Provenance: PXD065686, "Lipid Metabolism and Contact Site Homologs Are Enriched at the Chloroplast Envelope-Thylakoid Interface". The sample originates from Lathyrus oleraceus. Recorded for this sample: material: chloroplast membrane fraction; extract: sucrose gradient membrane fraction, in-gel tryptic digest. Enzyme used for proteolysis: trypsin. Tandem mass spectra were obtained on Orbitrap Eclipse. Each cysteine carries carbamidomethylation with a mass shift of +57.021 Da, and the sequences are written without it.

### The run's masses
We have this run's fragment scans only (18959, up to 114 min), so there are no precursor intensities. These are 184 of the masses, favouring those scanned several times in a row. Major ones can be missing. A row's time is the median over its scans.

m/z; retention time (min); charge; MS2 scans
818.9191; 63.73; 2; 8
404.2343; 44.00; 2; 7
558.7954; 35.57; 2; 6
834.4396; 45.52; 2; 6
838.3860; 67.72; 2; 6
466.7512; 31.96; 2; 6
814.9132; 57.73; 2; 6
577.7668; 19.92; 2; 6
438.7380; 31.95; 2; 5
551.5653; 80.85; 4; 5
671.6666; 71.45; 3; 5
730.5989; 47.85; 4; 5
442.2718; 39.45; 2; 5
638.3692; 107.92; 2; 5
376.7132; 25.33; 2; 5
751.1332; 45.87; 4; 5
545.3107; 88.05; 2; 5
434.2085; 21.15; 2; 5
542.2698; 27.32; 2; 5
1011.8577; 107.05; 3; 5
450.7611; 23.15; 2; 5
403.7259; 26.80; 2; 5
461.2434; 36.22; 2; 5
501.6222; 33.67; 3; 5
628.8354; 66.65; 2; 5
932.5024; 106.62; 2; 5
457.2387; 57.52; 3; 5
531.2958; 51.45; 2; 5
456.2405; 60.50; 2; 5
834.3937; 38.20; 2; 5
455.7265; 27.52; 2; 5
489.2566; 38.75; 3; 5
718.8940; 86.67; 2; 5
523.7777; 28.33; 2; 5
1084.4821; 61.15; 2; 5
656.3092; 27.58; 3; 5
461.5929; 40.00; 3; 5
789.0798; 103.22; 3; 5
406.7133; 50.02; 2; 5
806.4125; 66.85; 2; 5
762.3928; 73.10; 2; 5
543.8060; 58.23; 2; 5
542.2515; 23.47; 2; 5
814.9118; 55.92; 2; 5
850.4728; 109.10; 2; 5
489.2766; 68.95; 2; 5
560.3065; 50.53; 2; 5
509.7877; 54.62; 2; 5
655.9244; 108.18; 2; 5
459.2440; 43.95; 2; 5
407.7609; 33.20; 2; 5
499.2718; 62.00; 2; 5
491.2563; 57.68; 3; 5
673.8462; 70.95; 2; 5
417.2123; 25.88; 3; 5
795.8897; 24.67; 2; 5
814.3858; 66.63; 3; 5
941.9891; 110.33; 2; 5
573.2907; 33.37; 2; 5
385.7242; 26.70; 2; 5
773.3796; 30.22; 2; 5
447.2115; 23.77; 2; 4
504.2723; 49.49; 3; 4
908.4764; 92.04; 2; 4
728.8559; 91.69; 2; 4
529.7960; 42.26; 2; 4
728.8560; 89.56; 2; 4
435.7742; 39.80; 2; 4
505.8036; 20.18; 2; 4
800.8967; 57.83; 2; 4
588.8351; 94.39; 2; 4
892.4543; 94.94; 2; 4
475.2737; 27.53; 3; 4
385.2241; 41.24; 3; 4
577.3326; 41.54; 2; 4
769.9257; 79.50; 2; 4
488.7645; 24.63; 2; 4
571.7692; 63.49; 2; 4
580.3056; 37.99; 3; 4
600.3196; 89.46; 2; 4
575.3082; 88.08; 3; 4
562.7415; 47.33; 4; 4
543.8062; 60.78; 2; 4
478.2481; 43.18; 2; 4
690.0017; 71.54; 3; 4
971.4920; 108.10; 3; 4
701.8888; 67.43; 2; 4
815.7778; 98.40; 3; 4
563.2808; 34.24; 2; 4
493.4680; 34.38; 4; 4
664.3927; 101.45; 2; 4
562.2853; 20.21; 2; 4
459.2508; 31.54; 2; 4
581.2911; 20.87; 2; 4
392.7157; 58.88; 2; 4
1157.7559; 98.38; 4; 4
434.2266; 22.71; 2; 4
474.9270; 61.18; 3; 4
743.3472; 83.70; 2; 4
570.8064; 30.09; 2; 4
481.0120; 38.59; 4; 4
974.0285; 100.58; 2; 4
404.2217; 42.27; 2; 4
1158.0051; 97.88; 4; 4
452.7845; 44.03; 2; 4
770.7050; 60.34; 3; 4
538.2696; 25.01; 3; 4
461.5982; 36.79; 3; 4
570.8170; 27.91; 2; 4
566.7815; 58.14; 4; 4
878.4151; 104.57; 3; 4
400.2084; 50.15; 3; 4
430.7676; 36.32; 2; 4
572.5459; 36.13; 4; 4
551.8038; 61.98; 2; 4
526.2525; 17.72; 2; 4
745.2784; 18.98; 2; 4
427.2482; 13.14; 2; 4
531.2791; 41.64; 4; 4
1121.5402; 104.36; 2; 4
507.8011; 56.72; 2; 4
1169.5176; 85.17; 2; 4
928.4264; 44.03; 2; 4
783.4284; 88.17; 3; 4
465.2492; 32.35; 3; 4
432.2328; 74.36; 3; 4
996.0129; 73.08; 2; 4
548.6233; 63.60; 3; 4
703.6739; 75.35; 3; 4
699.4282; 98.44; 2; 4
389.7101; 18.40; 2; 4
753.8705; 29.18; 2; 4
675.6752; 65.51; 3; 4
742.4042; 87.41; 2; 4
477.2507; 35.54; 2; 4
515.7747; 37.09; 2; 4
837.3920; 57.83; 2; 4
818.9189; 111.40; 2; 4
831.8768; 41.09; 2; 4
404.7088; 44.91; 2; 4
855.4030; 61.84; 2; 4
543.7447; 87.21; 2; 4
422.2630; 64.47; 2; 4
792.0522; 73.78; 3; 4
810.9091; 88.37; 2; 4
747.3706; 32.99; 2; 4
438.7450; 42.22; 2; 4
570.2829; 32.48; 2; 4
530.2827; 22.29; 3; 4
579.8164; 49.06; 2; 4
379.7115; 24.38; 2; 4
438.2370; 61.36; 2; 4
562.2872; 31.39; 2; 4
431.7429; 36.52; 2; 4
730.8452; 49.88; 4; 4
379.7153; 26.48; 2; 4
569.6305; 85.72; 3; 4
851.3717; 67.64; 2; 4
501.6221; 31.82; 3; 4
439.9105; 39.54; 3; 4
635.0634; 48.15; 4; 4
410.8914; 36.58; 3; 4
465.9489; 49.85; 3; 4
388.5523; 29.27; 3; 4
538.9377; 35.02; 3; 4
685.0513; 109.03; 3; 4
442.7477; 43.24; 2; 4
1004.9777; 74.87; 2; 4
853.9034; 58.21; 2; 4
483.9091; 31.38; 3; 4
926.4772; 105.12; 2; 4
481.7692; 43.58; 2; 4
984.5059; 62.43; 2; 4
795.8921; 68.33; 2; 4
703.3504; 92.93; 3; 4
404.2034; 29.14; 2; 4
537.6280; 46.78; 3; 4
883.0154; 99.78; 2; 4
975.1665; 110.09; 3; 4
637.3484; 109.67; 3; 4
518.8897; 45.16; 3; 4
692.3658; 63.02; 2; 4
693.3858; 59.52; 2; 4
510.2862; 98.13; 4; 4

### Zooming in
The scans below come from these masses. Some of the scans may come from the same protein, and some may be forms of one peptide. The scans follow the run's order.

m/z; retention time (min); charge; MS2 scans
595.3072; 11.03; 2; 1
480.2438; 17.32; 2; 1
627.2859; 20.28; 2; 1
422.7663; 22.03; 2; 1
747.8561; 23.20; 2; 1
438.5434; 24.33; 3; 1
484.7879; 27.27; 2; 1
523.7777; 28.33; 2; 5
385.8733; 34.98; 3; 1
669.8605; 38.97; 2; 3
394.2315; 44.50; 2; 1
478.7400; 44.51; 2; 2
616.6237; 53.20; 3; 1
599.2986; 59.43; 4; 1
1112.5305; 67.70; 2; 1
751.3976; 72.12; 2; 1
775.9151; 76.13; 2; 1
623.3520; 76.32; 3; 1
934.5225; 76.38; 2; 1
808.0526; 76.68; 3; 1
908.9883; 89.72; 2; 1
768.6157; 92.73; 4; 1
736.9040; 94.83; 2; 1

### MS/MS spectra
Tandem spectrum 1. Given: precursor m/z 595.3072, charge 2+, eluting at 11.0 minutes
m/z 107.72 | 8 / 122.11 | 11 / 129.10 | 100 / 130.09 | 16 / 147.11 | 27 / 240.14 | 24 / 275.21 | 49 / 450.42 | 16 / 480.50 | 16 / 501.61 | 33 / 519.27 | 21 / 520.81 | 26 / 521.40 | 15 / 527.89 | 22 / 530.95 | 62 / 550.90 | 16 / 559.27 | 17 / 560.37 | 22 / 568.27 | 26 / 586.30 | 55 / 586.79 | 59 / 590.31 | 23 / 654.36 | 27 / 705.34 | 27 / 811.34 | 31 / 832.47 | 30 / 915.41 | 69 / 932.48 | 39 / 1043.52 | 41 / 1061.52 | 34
Proposed peptides:
1. KENLDAEDKK	99%
Protein: peptidylprolyl isomerase (KIW84_075608, A0A9D5A039)
What each peak is: 129.10 = y1-H2O+ | 915.41 = b8+ | 586.79 = parent-NH3++ | 586.30 = parent-H2O++ | 275.21 = y2+ | 1043.52 = b9+ | 932.48 = y8+ | 1061.52 = y9+ | 147.11 = y1+ | 705.34 = y6+ | 240.14 = b2-H2O+ | 590.31 = y5+ | 519.27 = y4+ | 130.09 = y1-NH3+

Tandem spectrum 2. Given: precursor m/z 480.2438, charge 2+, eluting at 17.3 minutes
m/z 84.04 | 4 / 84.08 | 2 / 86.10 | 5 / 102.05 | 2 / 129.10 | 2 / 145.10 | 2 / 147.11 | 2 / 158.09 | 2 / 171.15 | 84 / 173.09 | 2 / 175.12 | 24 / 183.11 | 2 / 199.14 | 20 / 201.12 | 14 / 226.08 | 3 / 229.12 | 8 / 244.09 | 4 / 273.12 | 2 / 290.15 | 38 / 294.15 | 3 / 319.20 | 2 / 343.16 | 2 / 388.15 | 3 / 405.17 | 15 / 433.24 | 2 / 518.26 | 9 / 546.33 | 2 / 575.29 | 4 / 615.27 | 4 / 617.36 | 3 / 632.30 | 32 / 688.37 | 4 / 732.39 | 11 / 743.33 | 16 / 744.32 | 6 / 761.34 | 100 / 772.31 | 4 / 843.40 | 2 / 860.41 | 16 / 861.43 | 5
Proposed peptides:
1. VVENIDDR	99%
Protein: Sedoheptulose-1,7-bisphosphatase, chloroplastic (KIW84_053711, A0A9D4WVP7)
What each peak is: 761.34 = y6+ | 171.15 = a2+ | 290.15 = y2+ | 632.30 = y5+ | 175.12 = y1+ | 199.14 = b2+ | 743.33 = y6-H2O+ | 860.41 = y7+ | 405.17 = y3+ | 518.26 = y4+ | 744.32 = y6-NH3+ | 86.10 = L/I immonium | 615.27 = y5-NH3+ | 244.09 = int EN | 84.04 = E-H2O immonium | 226.08 = int EN-H2O | 388.15 = y3-NH3+ | 158.09 = y1-NH3+ | 273.12 = y2-NH3+ | 343.16 = int VEN | 102.05 = E immonium
Another precursor seems to contribute: VEDALNATK [z=2] - 147.11 = y1+ | 229.12 = b2+ | 319.20 = y3+ | 433.24 = y4+ | 546.33 = y5+ | 617.36 = y6+ | 732.39 = y7+ | 861.43 = y8+

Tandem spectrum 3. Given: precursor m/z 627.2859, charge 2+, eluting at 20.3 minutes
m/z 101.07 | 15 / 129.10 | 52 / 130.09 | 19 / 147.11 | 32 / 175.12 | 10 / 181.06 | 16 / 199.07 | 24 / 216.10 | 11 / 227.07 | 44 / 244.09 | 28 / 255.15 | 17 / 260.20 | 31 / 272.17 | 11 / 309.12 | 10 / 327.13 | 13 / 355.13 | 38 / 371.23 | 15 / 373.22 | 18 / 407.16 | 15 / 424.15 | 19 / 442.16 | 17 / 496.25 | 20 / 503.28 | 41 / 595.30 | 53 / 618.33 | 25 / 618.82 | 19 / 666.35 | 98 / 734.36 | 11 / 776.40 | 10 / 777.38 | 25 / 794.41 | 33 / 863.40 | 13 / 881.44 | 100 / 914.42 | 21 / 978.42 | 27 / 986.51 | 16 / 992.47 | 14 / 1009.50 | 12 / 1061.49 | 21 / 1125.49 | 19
Proposed peptides:
1. EDQSQYNELK	99%
Protein: Transmembrane protein (KIW84_053393, A0A9D4WT45)
What each peak is: 881.44 = y7+ | 666.35 = y5+ | 129.10 = y1-H2O+ | 227.07 = b2-H2O+ | 503.28 = y4+ | 355.13 = b3-H2O+ | 794.41 = y6+ | 147.11 = y1+ | 260.20 = y2+ | 244.09 = int DQ | 777.38 = y6-NH3+ | 496.25 = y8-H2O++ | 130.09 = y1-NH3+ | 442.16 = b4-H2O+ | 371.23 = y3-H2O+ | 407.16 = int YNE | 101.07 = Q immonium | 992.47 = y8-NH3+ | 1009.50 = y8+ | 216.10 = int QS | 776.40 = y6-H2O+

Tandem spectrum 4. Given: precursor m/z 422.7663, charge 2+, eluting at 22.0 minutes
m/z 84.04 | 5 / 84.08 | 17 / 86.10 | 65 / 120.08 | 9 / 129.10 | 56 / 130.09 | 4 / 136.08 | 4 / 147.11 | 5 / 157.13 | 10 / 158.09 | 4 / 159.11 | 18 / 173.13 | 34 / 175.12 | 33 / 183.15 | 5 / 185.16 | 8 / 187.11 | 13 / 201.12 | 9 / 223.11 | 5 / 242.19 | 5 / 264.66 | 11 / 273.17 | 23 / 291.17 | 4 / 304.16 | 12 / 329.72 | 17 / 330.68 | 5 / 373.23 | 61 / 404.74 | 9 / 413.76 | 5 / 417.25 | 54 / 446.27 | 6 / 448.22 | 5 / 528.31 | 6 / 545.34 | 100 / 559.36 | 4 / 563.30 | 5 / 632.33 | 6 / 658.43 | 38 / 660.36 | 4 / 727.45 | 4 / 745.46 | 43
Proposed peptides:
1. VSIKLER	99%
Protein: 30S ribosomal protein S16 (KIW84_063575, A0A9D4WA72)
What each peak is: 545.34 = y4+ | 86.10 = L/I immonium | 373.23 = y6++ | 417.25 = y3+ | 745.46 = y6+ | 658.43 = y5+ | 173.13 = int SI-CO | 175.12 = y1+ | 273.17 = y4++ | 159.11 = a2+ | 329.72 = y5++ | 84.08 = K-NH3 immonium | 187.11 = b2+ | 304.16 = y2+ | 264.66 = y4-NH3++ | 201.12 = int SI | 528.31 = y4-NH3+ | 413.76 = parent-H2O++ | 242.19 = int IK | 84.04 = E-H2O immonium | 727.45 = y6-H2O+ | 158.09 = y1-NH3+

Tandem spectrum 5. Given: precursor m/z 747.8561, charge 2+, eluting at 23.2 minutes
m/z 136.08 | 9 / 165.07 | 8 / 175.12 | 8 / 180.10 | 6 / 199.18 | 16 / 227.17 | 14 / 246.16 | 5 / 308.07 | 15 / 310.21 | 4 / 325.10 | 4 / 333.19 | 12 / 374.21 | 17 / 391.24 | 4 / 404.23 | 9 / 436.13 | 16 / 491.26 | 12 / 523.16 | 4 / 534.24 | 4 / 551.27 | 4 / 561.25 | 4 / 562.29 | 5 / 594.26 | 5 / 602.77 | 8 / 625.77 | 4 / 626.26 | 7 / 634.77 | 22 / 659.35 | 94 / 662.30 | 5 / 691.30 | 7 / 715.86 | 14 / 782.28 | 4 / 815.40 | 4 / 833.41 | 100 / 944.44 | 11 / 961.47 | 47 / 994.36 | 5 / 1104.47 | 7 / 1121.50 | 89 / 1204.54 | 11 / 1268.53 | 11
Proposed peptides:
1. LLM(ox)CQSSPASASAR	99%
Protein: Ribosomal protein/NADH dehydrogenase domain-containing protein (KIW84_014423, A0A9D5BNB3)
What each peak is: 833.41 = y9+ | 659.35 = y7+ | 1121.50 = y11+ | 961.47 = y10+ | 634.77 = y12++ | 374.21 = b3+ | 199.18 = a2+ | 436.13 = int M(ox)CQ | 308.07 = int M(ox)C | 715.86 = parent-CH4SO++ | 227.17 = b2+ | 491.26 = y5+ | 333.19 = y3+ | 1268.53 = y12+ | 944.44 = y10-NH3+ | 1204.54 = y12-CH4SO+ | 404.23 = y4+ | 602.77 = y12-CH4SO++ | 175.12 = y1+ | 1104.47 = y11-NH3+ | 626.26 = y12-NH3++ | 562.29 = y6+ | 662.30 = b5+ | 246.16 = y2+ | 523.16 = int M(ox)CQS | 625.77 = y12-H2O++ | 561.25 = y11++ | 310.21 = b3-CH4SO+ | 815.40 = y9-H2O+ | 534.24 = b4+

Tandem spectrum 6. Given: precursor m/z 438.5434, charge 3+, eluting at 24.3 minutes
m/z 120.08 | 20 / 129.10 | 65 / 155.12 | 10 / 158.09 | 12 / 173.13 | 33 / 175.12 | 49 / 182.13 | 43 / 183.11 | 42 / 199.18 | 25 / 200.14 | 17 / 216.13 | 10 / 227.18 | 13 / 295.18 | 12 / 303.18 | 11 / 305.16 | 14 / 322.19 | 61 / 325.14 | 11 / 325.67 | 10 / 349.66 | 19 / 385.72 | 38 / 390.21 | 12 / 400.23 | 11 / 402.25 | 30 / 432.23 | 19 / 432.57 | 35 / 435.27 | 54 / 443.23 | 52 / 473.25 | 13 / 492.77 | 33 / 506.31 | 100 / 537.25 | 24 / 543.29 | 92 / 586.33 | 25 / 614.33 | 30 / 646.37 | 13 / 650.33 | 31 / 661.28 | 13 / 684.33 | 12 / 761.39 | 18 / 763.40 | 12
Proposed peptides:
1. SKDGTN(deam)GM(ox)AIFR	90%
Protein: Photosystem II reaction center Psb28 protein (KIW84_061754, A0A9D5A4L6)
What each peak is: 506.31 = y4+ | 322.19 = y2+ | 435.27 = y3+ | 175.12 = y1+ | 120.08 = F immonium | 761.39 = y7-CH4SO+ | 305.16 = y2-NH3+ | 661.28 = b7+ | 646.37 = y6-CH4SO+ | 158.09 = y1-NH3+ | 216.13 = b2+

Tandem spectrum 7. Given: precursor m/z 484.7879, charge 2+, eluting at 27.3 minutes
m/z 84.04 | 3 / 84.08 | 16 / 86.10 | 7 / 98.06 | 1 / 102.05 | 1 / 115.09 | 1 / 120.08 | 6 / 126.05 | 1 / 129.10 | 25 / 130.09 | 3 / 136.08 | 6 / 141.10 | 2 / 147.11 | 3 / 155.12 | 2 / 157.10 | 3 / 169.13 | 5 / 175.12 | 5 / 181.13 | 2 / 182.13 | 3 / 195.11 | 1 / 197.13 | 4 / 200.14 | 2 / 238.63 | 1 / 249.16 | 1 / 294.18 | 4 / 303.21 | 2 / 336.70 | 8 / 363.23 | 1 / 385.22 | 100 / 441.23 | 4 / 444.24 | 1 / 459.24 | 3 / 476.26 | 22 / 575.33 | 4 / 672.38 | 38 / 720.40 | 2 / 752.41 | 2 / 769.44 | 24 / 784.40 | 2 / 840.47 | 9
Proposed peptides:
1. KAPPVPGFR	99%
Protein: peptidylprolyl isomerase (KIW84_075608, A0A9D5A039)
What each peak is: 385.22 = y7++ | 672.38 = y6+ | 769.44 = y7+ | 476.26 = y4+ | 84.08 = K-NH3 immonium | 840.47 = y8+ | 336.70 = y6++ | 120.08 = F immonium | 175.12 = y1+ | 169.13 = int PV-CO | 575.33 = y5+ | 197.13 = int PV | 294.18 = int PPV | 182.13 = b2-H2O+ | 459.24 = y4-NH3+ | 200.14 = b2+ | 752.41 = y7-NH3+ | 238.63 = y4++ | 195.11 = int PP

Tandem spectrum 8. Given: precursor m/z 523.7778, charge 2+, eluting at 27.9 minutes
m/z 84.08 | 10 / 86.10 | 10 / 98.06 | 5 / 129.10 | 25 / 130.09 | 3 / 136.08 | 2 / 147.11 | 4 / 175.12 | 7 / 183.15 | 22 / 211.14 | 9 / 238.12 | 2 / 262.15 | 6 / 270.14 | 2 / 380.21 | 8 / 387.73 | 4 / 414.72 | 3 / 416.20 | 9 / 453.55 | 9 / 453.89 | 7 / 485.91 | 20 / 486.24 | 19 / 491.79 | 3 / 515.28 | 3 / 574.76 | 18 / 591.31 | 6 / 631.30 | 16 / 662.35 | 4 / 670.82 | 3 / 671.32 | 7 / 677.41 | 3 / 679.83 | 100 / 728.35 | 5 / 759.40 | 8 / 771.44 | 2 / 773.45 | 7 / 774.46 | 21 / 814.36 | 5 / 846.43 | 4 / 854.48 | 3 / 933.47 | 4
Proposed peptides:
1. LADAISTAER	60%
Protein: Probable alanine--tRNA ligase, chloroplastic (KIW84_050017, A0A9D5A8U8), if the peptide is right
What each peak is: 86.10 = L/I immonium | 175.12 = y1+ | 933.47 = y9+

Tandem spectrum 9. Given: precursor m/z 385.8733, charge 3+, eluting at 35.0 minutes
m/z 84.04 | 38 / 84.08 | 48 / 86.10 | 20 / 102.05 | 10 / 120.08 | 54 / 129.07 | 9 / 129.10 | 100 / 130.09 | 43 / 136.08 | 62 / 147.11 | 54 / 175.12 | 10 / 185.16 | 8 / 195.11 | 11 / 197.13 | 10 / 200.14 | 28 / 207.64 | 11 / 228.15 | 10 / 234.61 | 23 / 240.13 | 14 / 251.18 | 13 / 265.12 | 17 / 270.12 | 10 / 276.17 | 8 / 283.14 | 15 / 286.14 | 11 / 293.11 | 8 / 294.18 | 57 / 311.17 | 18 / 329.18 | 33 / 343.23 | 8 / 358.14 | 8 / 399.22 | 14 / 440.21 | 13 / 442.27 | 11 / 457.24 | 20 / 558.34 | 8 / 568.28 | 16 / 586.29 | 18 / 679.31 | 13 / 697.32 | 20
Proposed peptides:
1. AKELQEYFK	99%
Protein: Light-harvesting complex-like protein ohp2 (KIW84_065149, A0A9D5A721)
What each peak is: 129.10 = y1-H2O+ | 136.08 = Y immonium | 294.18 = y2+ | 120.08 = F immonium | 147.11 = y1+ | 84.08 = K-NH3 immonium | 130.09 = y1-NH3+ | 84.04 = E-H2O immonium | 329.18 = b3+ | 200.14 = b2+ | 86.10 = L/I immonium | 697.32 = y5-NH3+ | 457.24 = y3+ | 311.17 = b3-H2O+ | 586.29 = y4+ | 265.12 = int EY-CO | 568.28 = y4-H2O+ | 440.21 = y3-NH3+ | 442.27 = b4+ | 102.05 = E immonium | 293.11 = int EY | 276.17 = y2-H2O+

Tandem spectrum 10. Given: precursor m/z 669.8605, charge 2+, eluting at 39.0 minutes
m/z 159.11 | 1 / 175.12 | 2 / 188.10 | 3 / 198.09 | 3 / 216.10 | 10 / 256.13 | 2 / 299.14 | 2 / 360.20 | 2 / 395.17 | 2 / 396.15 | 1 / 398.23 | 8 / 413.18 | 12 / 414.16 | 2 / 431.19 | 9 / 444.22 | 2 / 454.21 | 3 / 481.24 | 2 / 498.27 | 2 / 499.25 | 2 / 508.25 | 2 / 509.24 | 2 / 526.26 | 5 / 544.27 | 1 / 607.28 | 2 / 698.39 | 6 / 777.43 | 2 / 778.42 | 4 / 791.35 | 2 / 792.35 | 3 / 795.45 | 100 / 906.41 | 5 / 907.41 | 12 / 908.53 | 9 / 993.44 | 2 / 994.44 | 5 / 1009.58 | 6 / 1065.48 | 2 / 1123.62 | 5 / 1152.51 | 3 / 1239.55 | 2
Proposed peptides:
1. NTNTLPPQLGQR	99%
Protein: Transmembrane protein (KIW84_053393, A0A9D4WT45)
What each peak is: 795.45 = y7+ | 413.18 = b4-H2O+ | 216.10 = b2+ | 908.53 = y8+ | 431.19 = b4+ | 398.23 = y7++ | 1009.58 = y9+ | 698.39 = y6+ | 1123.62 = y10+ | 526.26 = b5-H2O+ | 778.42 = y7-NH3+ | 188.10 = a2+ | 198.09 = b2-H2O+ | 175.12 = y1+ | 360.20 = y3+ | 414.16 = b4-NH3+ | 544.27 = b5+

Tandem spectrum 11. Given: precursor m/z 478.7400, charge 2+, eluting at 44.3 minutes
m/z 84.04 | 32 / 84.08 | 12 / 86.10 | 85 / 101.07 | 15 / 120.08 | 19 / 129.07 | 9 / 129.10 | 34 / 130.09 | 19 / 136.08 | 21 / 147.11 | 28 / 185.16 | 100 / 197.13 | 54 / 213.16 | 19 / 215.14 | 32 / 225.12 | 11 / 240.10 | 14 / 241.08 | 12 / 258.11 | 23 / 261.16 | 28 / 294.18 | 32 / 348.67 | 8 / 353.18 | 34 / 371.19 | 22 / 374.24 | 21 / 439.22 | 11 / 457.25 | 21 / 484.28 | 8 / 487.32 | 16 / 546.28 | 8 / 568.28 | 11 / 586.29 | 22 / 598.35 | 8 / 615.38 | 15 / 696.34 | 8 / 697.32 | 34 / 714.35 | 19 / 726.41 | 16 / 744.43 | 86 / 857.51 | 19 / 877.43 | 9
Relative to scan 9, this peptide measures about 199.13 Da lighter. Shared peaks include that scan's y1+, y2+, y3+ and y4+.
Proposed peptides:
1. ELQEYFK	99%
Protein: Light-harvesting complex-like protein ohp2 (KIW84_065149, A0A9D5A721)
What each peak is: 86.10 = L/I immonium | 129.10 = y1-H2O+ | 353.18 = b3-H2O+ | 697.32 = y5-NH3+ | 215.14 = a2+ | 84.04 = E-H2O immonium | 294.18 = y2+ | 147.11 = y1+ | 258.11 = int QE | 371.19 = b3+ | 586.29 = y4+ | 136.08 = Y immonium | 457.25 = y3+ | 714.35 = y5+ | 120.08 = F immonium | 130.09 = y1-NH3+ | 101.07 = Q immonium | 240.10 = int QE-H2O | 84.08 = K-NH3 immonium | 568.28 = y4-H2O+ | 225.12 = b2-H2O+ | 348.67 = y5-H2O++ | 696.34 = y5-H2O+
Another precursor seems to contribute: VIEQLLNK [z=2] - 213.16 = b2+ | 261.16 = y2+ | 374.24 = y3+ | 487.32 = y4+ | 615.38 = y5+ | 744.43 = y6+ | 857.51 = y7+

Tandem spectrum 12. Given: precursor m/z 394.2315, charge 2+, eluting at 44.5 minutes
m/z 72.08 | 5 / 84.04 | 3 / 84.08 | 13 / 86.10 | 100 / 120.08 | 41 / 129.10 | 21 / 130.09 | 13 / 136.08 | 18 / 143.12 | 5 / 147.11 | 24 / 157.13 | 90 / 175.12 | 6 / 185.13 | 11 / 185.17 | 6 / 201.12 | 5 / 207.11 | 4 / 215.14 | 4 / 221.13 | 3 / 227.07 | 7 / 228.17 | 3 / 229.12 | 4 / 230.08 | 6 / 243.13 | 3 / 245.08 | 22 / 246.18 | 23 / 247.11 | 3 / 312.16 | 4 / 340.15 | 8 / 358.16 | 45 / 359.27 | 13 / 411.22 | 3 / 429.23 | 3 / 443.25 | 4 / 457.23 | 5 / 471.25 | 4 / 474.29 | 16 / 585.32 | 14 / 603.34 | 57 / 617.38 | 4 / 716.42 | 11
Proposed peptides:
1. ALEDLVK	98%
Protein: Ribosomal protein/NADH dehydrogenase domain-containing protein (KIW84_014423, A0A9D5BNB3)
What each peak is: 86.10 = L/I immonium | 157.13 = a2+ | 603.34 = y5+ | 358.16 = int LED | 147.11 = y1+ | 246.18 = y2+ | 245.08 = int ED | 129.10 = y1-H2O+ | 474.29 = y4+ | 585.32 = y5-H2O+ | 359.27 = y3+ | 84.08 = K-NH3 immonium | 130.09 = y1-NH3+ | 716.42 = y6+ | 185.13 = b2+ | 340.15 = int LED-H2O | 227.07 = int ED-H2O | 201.12 = int DL-CO | 457.23 = int EDLV | 72.08 = V immonium | 215.14 = int LE-CO | 229.12 = int DL | 471.25 = int LEDL | 84.04 = E-H2O immonium | 228.17 = y2-H2O+ | 243.13 = int LE

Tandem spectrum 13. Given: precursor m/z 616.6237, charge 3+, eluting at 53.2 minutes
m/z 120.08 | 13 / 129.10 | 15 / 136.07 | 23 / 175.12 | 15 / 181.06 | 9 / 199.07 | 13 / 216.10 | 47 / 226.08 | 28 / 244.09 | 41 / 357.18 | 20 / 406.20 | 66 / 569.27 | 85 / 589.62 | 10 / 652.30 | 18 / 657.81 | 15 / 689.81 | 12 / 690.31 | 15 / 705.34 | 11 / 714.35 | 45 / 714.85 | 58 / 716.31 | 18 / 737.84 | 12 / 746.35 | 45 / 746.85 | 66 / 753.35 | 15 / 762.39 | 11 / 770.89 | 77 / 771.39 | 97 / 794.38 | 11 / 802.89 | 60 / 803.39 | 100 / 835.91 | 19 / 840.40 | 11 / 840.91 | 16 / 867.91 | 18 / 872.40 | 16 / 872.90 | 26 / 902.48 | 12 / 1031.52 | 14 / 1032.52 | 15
Proposed peptides:
1. NEIIRFEETM(ox)YGSSR	99%
Protein: Sedoheptulose-1,7-bisphosphatase, chloroplastic (KIW84_053711, A0A9D4WVP7)
What each peak is: 803.39 = y13++ 13C | 771.39 = y13-CH4SO++ 13C | 569.27 = y5+ | 770.89 = y13-CH4SO++ | 406.20 = y4+ | 746.85 = y12++ 13C | 802.89 = y13++ | 714.85 = y12-CH4SO++ 13C | 216.10 = a2+ | 746.35 = y12++ | 714.35 = y12-CH4SO++ | 244.09 = b2+ | 226.08 = b2-H2O+ | 136.07 = Y immonium | 357.18 = b3+ | 652.30 = y6-CH4SO+ | 716.31 = y6+ | 753.35 = y7-CH4SO+ | 1032.52 = b8+ 13C | 657.81 = y11-CH4SO++ | 175.12 = y1+ | 690.31 = y11++ 13C | 1031.52 = b8+ | 120.08 = F immonium | 737.84 = y12-NH3++ | 902.48 = b7+ | 689.81 = y11++ | 794.38 = y13-NH3++

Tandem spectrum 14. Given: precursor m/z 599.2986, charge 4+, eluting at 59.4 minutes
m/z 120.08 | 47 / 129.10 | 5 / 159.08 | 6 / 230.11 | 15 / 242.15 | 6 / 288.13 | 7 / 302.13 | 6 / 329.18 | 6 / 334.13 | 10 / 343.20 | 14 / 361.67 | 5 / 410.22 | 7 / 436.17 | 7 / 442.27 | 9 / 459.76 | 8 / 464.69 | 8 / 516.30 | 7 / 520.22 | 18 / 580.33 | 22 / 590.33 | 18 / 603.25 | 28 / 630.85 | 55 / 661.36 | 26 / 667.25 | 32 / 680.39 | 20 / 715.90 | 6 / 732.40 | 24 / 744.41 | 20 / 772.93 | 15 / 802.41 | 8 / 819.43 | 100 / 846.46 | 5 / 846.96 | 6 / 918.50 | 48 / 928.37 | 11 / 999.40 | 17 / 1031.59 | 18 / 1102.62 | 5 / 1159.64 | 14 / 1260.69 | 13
Proposed peptides: none found

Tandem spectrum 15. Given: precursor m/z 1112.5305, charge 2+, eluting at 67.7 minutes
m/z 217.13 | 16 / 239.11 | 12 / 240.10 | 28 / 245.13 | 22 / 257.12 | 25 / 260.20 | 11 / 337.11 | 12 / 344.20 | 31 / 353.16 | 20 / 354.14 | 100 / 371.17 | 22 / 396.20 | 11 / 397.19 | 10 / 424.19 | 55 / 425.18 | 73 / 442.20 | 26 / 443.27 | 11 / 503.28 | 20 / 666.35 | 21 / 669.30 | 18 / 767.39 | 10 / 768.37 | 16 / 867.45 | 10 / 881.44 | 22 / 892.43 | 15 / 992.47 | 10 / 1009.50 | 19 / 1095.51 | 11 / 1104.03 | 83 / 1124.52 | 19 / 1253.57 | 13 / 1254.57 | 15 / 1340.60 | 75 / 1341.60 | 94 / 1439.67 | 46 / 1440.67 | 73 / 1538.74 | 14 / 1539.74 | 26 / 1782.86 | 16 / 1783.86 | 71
Compared with scan 3, the neutral mass is about 970.49 Da heavier. The peaks in common include scan 3's y2+, y4+, y5+, y7+ and y8+.
Proposed peptides:
1. QQNAPFVVSEDQSQYNELK	99%
Protein: Transmembrane protein (KIW84_053393, A0A9D4WT45)
What each peak is: 354.14 = b3-NH3+ | 1341.60 = y11+ 13C | 1340.60 = y11+ | 425.18 = b4-NH3+ | 1440.67 = y12+ 13C | 424.19 = b4-H2O+ | 1439.67 = y12+ | 344.20 = int PFV | 240.10 = b2-NH3+ | 442.20 = b4+ | 257.12 = b2+ | 881.44 = y7+ | 245.13 = int PF | 371.17 = b3+ | 666.35 = y5+ | 353.16 = b3-H2O+ | 503.28 = y4+ | 1124.52 = y9+ | 1009.50 = y8+ | 669.30 = b6-NH3+ | 217.13 = int PF-CO | 1782.86 = y15+ | 768.37 = b7-NH3+ | 1254.57 = y10+ 13C | 1538.74 = y13+ | 1253.57 = y10+ | 239.11 = b2-H2O+ | 260.20 = y2+ | 443.27 = int PFVV | 767.39 = b7-H2O+ | 992.47 = y8-NH3+

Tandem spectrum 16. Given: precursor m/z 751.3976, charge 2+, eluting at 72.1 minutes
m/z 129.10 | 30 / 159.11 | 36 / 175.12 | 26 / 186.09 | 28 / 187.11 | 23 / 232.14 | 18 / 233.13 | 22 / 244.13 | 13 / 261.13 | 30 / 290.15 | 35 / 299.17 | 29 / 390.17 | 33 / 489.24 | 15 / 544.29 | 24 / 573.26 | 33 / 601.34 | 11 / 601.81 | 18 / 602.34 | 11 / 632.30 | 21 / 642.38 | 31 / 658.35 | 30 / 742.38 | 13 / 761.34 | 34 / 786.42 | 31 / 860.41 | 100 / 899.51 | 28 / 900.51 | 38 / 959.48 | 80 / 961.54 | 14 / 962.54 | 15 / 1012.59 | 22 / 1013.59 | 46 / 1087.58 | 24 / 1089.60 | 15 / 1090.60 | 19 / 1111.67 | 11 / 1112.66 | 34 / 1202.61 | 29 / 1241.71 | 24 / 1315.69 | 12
Compared with scan 2, this peptide measures about 542.31 Da heavier. The peaks in common include scan 2's y1+, y2+, y5+, y6+ and y7+.
Proposed peptides:
1. SVLDKVVENIDDR	99%
Protein: Sedoheptulose-1,7-bisphosphatase, chloroplastic (KIW84_053711, A0A9D4WVP7)
What each peak is: 860.41 = y7+ | 959.48 = y8+ | 159.11 = a2+ | 290.15 = y2+ | 761.34 = y6+ | 642.38 = b6+ | 658.35 = y11++ | 1202.61 = y10+ | 175.12 = y1+ | 1087.58 = y9+ | 544.29 = y9++ | 187.11 = b2+ | 632.30 = y5+ | 601.81 = y10++ | 244.13 = int DK | 1315.69 = y11+

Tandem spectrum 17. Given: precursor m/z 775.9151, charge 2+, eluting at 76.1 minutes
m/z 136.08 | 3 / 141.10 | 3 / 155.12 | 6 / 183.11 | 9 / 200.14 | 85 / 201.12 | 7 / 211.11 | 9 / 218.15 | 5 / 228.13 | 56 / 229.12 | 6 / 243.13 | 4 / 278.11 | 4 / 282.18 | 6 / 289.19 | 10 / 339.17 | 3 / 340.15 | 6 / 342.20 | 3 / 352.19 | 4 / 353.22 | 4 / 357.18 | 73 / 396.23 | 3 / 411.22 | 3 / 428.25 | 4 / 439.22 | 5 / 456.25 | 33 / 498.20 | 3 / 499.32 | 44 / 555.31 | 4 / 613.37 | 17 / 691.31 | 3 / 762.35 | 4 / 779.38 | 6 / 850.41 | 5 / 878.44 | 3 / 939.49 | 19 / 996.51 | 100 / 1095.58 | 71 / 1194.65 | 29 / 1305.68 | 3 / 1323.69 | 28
Proposed peptides:
1. NIEVVGYYNPIAAK	99%
Protein: 30S ribosomal protein S16 (KIW84_063575, A0A9D4WA72)
What each peak is: 996.51 = y9+ | 200.14 = a2+ | 357.18 = b3+ | 1095.58 = y10+ | 228.13 = b2+ | 499.32 = y5+ | 456.25 = b4+ | 1194.65 = y11+ | 1323.69 = y12+ | 939.49 = y8+ | 613.37 = y6+ | 289.19 = y3+ | 211.11 = b2-NH3+ | 201.12 = y2-NH3+ | 229.12 = int EV | 340.15 = b3-NH3+ | 282.18 = int PIA | 218.15 = y2+ | 439.22 = b4-NH3+ | 243.13 = int IE | 353.22 = int PIAA | 278.11 = int YN | 428.25 = a4+ | 555.31 = b5+ | 136.08 = Y immonium | 498.20 = int GYYN | 342.20 = int IEV | 1305.68 = y12-H2O+ | 396.23 = int NPIA | 339.17 = b3-H2O+

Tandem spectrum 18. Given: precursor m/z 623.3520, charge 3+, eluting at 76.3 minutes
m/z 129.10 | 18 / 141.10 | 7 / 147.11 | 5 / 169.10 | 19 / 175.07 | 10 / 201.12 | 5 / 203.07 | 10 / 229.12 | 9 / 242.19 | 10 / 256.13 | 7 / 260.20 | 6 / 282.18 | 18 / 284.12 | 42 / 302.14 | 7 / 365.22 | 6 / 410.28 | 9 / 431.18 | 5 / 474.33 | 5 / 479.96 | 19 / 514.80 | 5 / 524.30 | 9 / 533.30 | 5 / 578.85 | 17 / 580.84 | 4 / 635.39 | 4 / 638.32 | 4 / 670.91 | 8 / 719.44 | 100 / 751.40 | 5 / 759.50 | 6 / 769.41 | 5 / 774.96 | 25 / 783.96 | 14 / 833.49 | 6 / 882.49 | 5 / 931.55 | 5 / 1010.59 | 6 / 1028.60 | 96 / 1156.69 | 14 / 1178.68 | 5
Proposed peptides:
1. DSVEPAIKPGDATLTLIK	99%
Protein: Nuclear transport factor 2 domain-containing protein (KIW84_035797, A0A9D4Y338)
What each peak is: 719.44 = y14++ | 1028.60 = y10+ | 284.12 = b3-H2O+ | 774.96 = y15-H2O++ | 169.10 = int PA | 129.10 = y1-H2O+ | 282.18 = int PAI | 578.85 = y11++ | 1156.69 = y11+ | 783.96 = y15++ | 175.07 = a2+ | 242.19 = y2-H2O+ | 203.07 = b2+ | 229.12 = int VE | 410.28 = int PAIK | 670.91 = y13++ | 141.10 = int PA-CO | 302.14 = b3+ | 1010.59 = y10-H2O+ | 759.50 = y7+ | 260.20 = y2+ | 833.49 = y16++ | 431.18 = b4+ | 514.80 = y10++ | 147.11 = y1+ | 474.33 = y4+ | 931.55 = y9+ | 201.12 = int VE-CO | 635.39 = y12++

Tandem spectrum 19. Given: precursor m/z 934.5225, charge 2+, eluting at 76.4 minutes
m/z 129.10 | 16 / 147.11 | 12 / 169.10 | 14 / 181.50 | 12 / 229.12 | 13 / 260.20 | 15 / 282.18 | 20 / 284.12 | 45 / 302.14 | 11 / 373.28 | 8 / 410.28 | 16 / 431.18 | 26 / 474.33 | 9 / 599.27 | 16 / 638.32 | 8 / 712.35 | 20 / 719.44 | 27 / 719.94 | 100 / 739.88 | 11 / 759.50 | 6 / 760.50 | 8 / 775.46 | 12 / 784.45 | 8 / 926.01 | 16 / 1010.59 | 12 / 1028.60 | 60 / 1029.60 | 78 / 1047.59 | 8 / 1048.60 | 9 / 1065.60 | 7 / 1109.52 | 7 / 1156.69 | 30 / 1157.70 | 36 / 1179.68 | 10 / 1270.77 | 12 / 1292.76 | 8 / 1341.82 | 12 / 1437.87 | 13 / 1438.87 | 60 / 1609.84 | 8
Same neutral mass as scan 18, at another charge and at about the same time. Shared peaks include scan 18's b4+, y1+, y2+, y4+, y7+, y10+, y11+ and y14++.
Proposed peptides:
1. DSVEPAIKPGDATLTLIK	99%
Protein: Nuclear transport factor 2 domain-containing protein (KIW84_035797, A0A9D4Y338)
What each peak is: 1028.60 = y10+ | 284.12 = b3-H2O+ | 1157.70 = y11+ 13C | 1156.69 = y11+ | 719.44 = y14++ | 431.18 = b4+ | 282.18 = int PAI | 712.35 = b7+ | 599.27 = b6+ | 926.01 = parent-NH3++ | 129.10 = y1-H2O+ | 410.28 = int PAIK | 260.20 = y2+ | 169.10 = int PA | 229.12 = int VE | 1437.87 = y14+ | 1010.59 = y10-H2O+ | 147.11 = y1+ | 302.14 = b3+ | 474.33 = y4+ | 373.28 = y3+ | 759.50 = y7+

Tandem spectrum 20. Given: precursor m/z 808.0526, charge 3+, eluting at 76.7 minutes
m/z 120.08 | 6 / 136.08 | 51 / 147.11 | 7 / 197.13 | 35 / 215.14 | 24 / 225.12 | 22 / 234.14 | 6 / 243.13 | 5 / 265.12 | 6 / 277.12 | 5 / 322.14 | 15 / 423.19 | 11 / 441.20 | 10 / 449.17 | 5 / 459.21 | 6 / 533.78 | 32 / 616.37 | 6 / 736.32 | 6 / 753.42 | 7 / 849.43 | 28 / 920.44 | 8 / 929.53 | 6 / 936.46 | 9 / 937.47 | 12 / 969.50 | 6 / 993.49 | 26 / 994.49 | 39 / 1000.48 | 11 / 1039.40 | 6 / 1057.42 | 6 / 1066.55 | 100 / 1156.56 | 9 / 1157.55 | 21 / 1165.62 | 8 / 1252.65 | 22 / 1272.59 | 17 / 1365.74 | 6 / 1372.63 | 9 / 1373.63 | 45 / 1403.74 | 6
Proposed peptides:
1. TGYTGEDGFEISVPSEHGVELAK	90%
Protein: Aminomethyltransferase, mitochondrial (GDCST, P49364)
What each peak is: 1066.55 = y10+ | 136.08 = Y immonium | 197.13 = int VP | 533.78 = y10++ | 215.14 = int EI-CO | 225.12 = int EI-H2O | 1252.65 = y12+ | 322.14 = b3+ | 1000.48 = y19++ | 423.19 = b4+ | 1165.62 = y11+ | 753.42 = y7+ | 147.11 = y1+ | 1365.74 = y13+ | 1039.40 = b10-H2O+ | 265.12 = int YT | 120.08 = F immonium | 1057.42 = b10+ | 616.37 = y6+ | 969.50 = y9+ | 277.12 = int FE | 449.17 = int EDGF | 243.13 = int EI

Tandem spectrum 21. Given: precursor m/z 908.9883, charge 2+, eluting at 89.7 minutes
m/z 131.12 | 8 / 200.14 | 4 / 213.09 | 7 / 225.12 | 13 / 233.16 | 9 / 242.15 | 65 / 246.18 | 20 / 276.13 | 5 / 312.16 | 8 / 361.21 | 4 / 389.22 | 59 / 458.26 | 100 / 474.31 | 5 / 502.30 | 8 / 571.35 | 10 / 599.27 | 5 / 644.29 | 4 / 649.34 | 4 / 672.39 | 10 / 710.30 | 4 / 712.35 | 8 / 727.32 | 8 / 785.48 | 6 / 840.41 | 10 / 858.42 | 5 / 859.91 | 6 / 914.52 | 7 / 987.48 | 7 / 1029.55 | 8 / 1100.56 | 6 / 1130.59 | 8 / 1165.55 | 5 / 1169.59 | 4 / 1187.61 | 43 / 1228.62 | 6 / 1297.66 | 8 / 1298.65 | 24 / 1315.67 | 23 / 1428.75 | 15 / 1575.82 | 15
Proposed peptides:
1. IQFIQGTDELTIPDVK	99%
Protein: Photosystem II reaction center Psb28 protein (KIW84_061754, A0A9D5A4L6)
What each peak is: 458.26 = y4+ | 242.15 = b2+ | 389.22 = b3+ | 1187.61 = y11+ | 1298.65 = y12-NH3+ | 1315.67 = y12+ | 246.18 = y2+ | 1428.75 = y13+ | 1575.82 = y14+ | 225.12 = b2-NH3+ | 571.35 = y5+ | 672.39 = y6+ | 1130.59 = y10+ | 1029.55 = y9+ | 1297.66 = y12-H2O+ | 312.16 = int PDV | 502.30 = b4+ | 213.09 = int PD | 914.52 = y8+ | 785.48 = y7+ | 1228.62 = b11-H2O+ | 474.31 = a4+ | 276.13 = int QF | 361.21 = y3+ | 649.34 = y12-H2O++

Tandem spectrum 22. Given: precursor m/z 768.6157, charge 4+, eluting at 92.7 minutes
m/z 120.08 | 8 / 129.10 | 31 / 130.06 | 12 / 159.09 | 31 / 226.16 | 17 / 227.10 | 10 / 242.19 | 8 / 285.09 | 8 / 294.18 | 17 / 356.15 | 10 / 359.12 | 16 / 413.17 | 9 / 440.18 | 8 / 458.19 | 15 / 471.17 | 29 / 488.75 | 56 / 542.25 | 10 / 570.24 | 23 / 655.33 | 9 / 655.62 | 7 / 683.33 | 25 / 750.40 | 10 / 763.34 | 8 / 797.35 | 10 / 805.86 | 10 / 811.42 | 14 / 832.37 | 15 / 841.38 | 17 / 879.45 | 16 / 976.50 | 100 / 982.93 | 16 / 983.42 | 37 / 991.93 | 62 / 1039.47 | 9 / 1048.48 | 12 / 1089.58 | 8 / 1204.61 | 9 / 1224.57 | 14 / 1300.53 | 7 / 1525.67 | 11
Proposed peptides:
1. QDDVPKPVKEEDDDAWDLPEEDVLKF	90%
Protein: Uncharacterized protein (KIW84_035357, A0A9D5B5W8)
What each peak is: 976.50 = y8+ | 991.93 = b17++ | 488.75 = y8++ | 983.42 = b17-NH3++ | 159.09 = W immonium | 471.17 = int PEED | 683.33 = b6+ | 570.24 = int PEEDV | 226.16 = int PK | 294.18 = y2+ | 841.38 = b15++ | 982.93 = b17-H2O++ | 879.45 = b8+ | 359.12 = b3+ | 832.37 = b15-H2O++ | 458.19 = b4+ | 1048.48 = b18++ | 805.86 = b14++ | 750.40 = y6+ | 356.15 = int PEE | 227.10 = int PE | 797.35 = b14-NH3++ | 1204.61 = y10+ | 1039.47 = b18-H2O++ | 120.08 = F immonium | 1089.58 = y9+ | 440.18 = b4-H2O+ | 242.19 = int LK

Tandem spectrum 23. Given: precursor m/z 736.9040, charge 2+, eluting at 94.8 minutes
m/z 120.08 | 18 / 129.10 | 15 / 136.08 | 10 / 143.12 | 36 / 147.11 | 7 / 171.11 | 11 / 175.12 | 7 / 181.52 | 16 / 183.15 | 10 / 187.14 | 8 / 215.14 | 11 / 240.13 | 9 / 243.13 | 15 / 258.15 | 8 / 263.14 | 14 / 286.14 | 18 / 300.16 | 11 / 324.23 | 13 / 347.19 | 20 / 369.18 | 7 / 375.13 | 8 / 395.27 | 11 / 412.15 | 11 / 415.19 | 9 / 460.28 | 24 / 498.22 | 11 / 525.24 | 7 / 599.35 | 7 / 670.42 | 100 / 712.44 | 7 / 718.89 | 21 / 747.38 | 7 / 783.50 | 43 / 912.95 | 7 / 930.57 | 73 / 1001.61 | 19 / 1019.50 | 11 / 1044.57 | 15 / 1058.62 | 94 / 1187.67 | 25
Proposed peptides:
1. GDLEGAFLPIIAEK	99%
Protein: Probable alanine--tRNA ligase, chloroplastic (KIW84_050017, A0A9D5A8U8)
What each peak is: 670.42 = y6+ | 1058.62 = y10+ | 930.57 = y8+ | 783.50 = y7+ | 1187.67 = y11+ | 460.28 = y4+ | 347.19 = y3+ | 1001.61 = y9+ | 120.08 = F immonium | 286.14 = b3+ | 243.13 = int LE | 129.10 = y1-H2O+ | 324.23 = int LPI | 215.14 = int LE-CO | 300.16 = int LEG | 395.27 = int PIIA | 415.19 = b4+ | 258.15 = a3+ | 525.24 = b6-H2O+ | 147.11 = y1+

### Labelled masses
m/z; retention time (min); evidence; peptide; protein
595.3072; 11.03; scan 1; KENLDAEDKK; peptidylprolyl isomerase (A0A9D5A039)
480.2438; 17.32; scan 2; VVENIDDR; Sedoheptulose-1,7-bisphosphatase, chloroplastic (A0A9D4WVP7)
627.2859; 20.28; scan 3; EDQSQYNELK; Transmembrane protein (A0A9D4WT45)
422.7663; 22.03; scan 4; VSIKLER; 30S ribosomal protein S16 (A0A9D4WA72)
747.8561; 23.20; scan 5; LLM(ox)CQSSPASASAR; Ribosomal protein/NADH dehydrogenase domain-containing protein (A0A9D5BNB3)
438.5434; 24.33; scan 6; SKDGTN(deam)GM(ox)AIFR; Photosystem II reaction center Psb28 protein (A0A9D5A4L6)
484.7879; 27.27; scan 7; KAPPVPGFR; peptidylprolyl isomerase (A0A9D5A039)
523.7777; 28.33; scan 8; LADAISTAER (uncertain); Probable alanine--tRNA ligase, chloroplastic (A0A9D5A8U8), if the peptide is right
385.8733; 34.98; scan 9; AKELQEYFK; Light-harvesting complex-like protein ohp2 (A0A9D5A721)
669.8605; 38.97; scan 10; NTNTLPPQLGQR; Transmembrane protein (A0A9D4WT45)
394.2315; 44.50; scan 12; ALEDLVK; Ribosomal protein/NADH dehydrogenase domain-containing protein (A0A9D5BNB3)
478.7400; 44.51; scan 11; ELQEYFK; Light-harvesting complex-like protein ohp2 (A0A9D5A721)
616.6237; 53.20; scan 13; NEIIRFEETM(ox)YGSSR; Sedoheptulose-1,7-bisphosphatase, chloroplastic (A0A9D4WVP7)
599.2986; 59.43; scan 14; not assigned; -
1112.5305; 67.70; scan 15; QQNAPFVVSEDQSQYNELK; Transmembrane protein (A0A9D4WT45)
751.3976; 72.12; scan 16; SVLDKVVENIDDR; Sedoheptulose-1,7-bisphosphatase, chloroplastic (A0A9D4WVP7)
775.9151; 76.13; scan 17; NIEVVGYYNPIAAK; 30S ribosomal protein S16 (A0A9D4WA72)
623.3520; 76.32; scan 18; DSVEPAIKPGDATLTLIK; Nuclear transport factor 2 domain-containing protein (A0A9D4Y338)
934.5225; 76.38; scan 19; DSVEPAIKPGDATLTLIK; Nuclear transport factor 2 domain-containing protein (A0A9D4Y338)
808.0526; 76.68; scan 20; TGYTGEDGFEISVPSEHGVELAK; GDCST
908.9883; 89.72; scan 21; IQFIQGTDELTIPDVK; Photosystem II reaction center Psb28 protein (A0A9D5A4L6)
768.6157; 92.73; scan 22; QDDVPKPVKEEDDDAWDLPEEDVLKF; Uncharacterized protein (A0A9D5B5W8)
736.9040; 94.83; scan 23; GDLEGAFLPIIAEK; Probable alanine--tRNA ligase, chloroplastic (A0A9D5A8U8)

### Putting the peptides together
- Scans 1 and 7: 2 peptides of peptidylprolyl isomerase (KIW84_075608, A0A9D5A039). These scans cover residues 120-128 and 171-180 of its 211 residues.
- Scans 2, 13 and 16: 3 peptides of Sedoheptulose-1,7-bisphosphatase, chloroplastic (KIW84_053711, A0A9D4WVP7). These scans cover residues 341-353 and 362-376 of its 387 residues.
- Scans 3, 10 and 15: 3 peptides of Transmembrane protein (KIW84_053393, A0A9D4WT45). These scans cover residues 82-100 and 233-244 of its 381 residues.
- Scans 4 and 17: 2 peptides of 30S ribosomal protein S16 (KIW84_063575, A0A9D4WA72). These scans cover residues 33-46 and 52-58 of its 181 residues.
- Scans 5 and 12: 2 peptides of Ribosomal protein/NADH dehydrogenase domain-containing protein (KIW84_014423, A0A9D5BNB3). These scans cover residues 76-89 and 145-151 of its 158 residues.
- Scans 6 and 21: 2 peptides of Photosystem II reaction center Psb28 protein (KIW84_061754, A0A9D5A4L6). These scans cover residues 75-90 and 94-105 of its 183 residues.
- Scans 9 and 11: 2 peptides of Light-harvesting complex-like protein ohp2 (KIW84_065149, A0A9D5A721). These scans cover residues 128-136 of its 199 residues.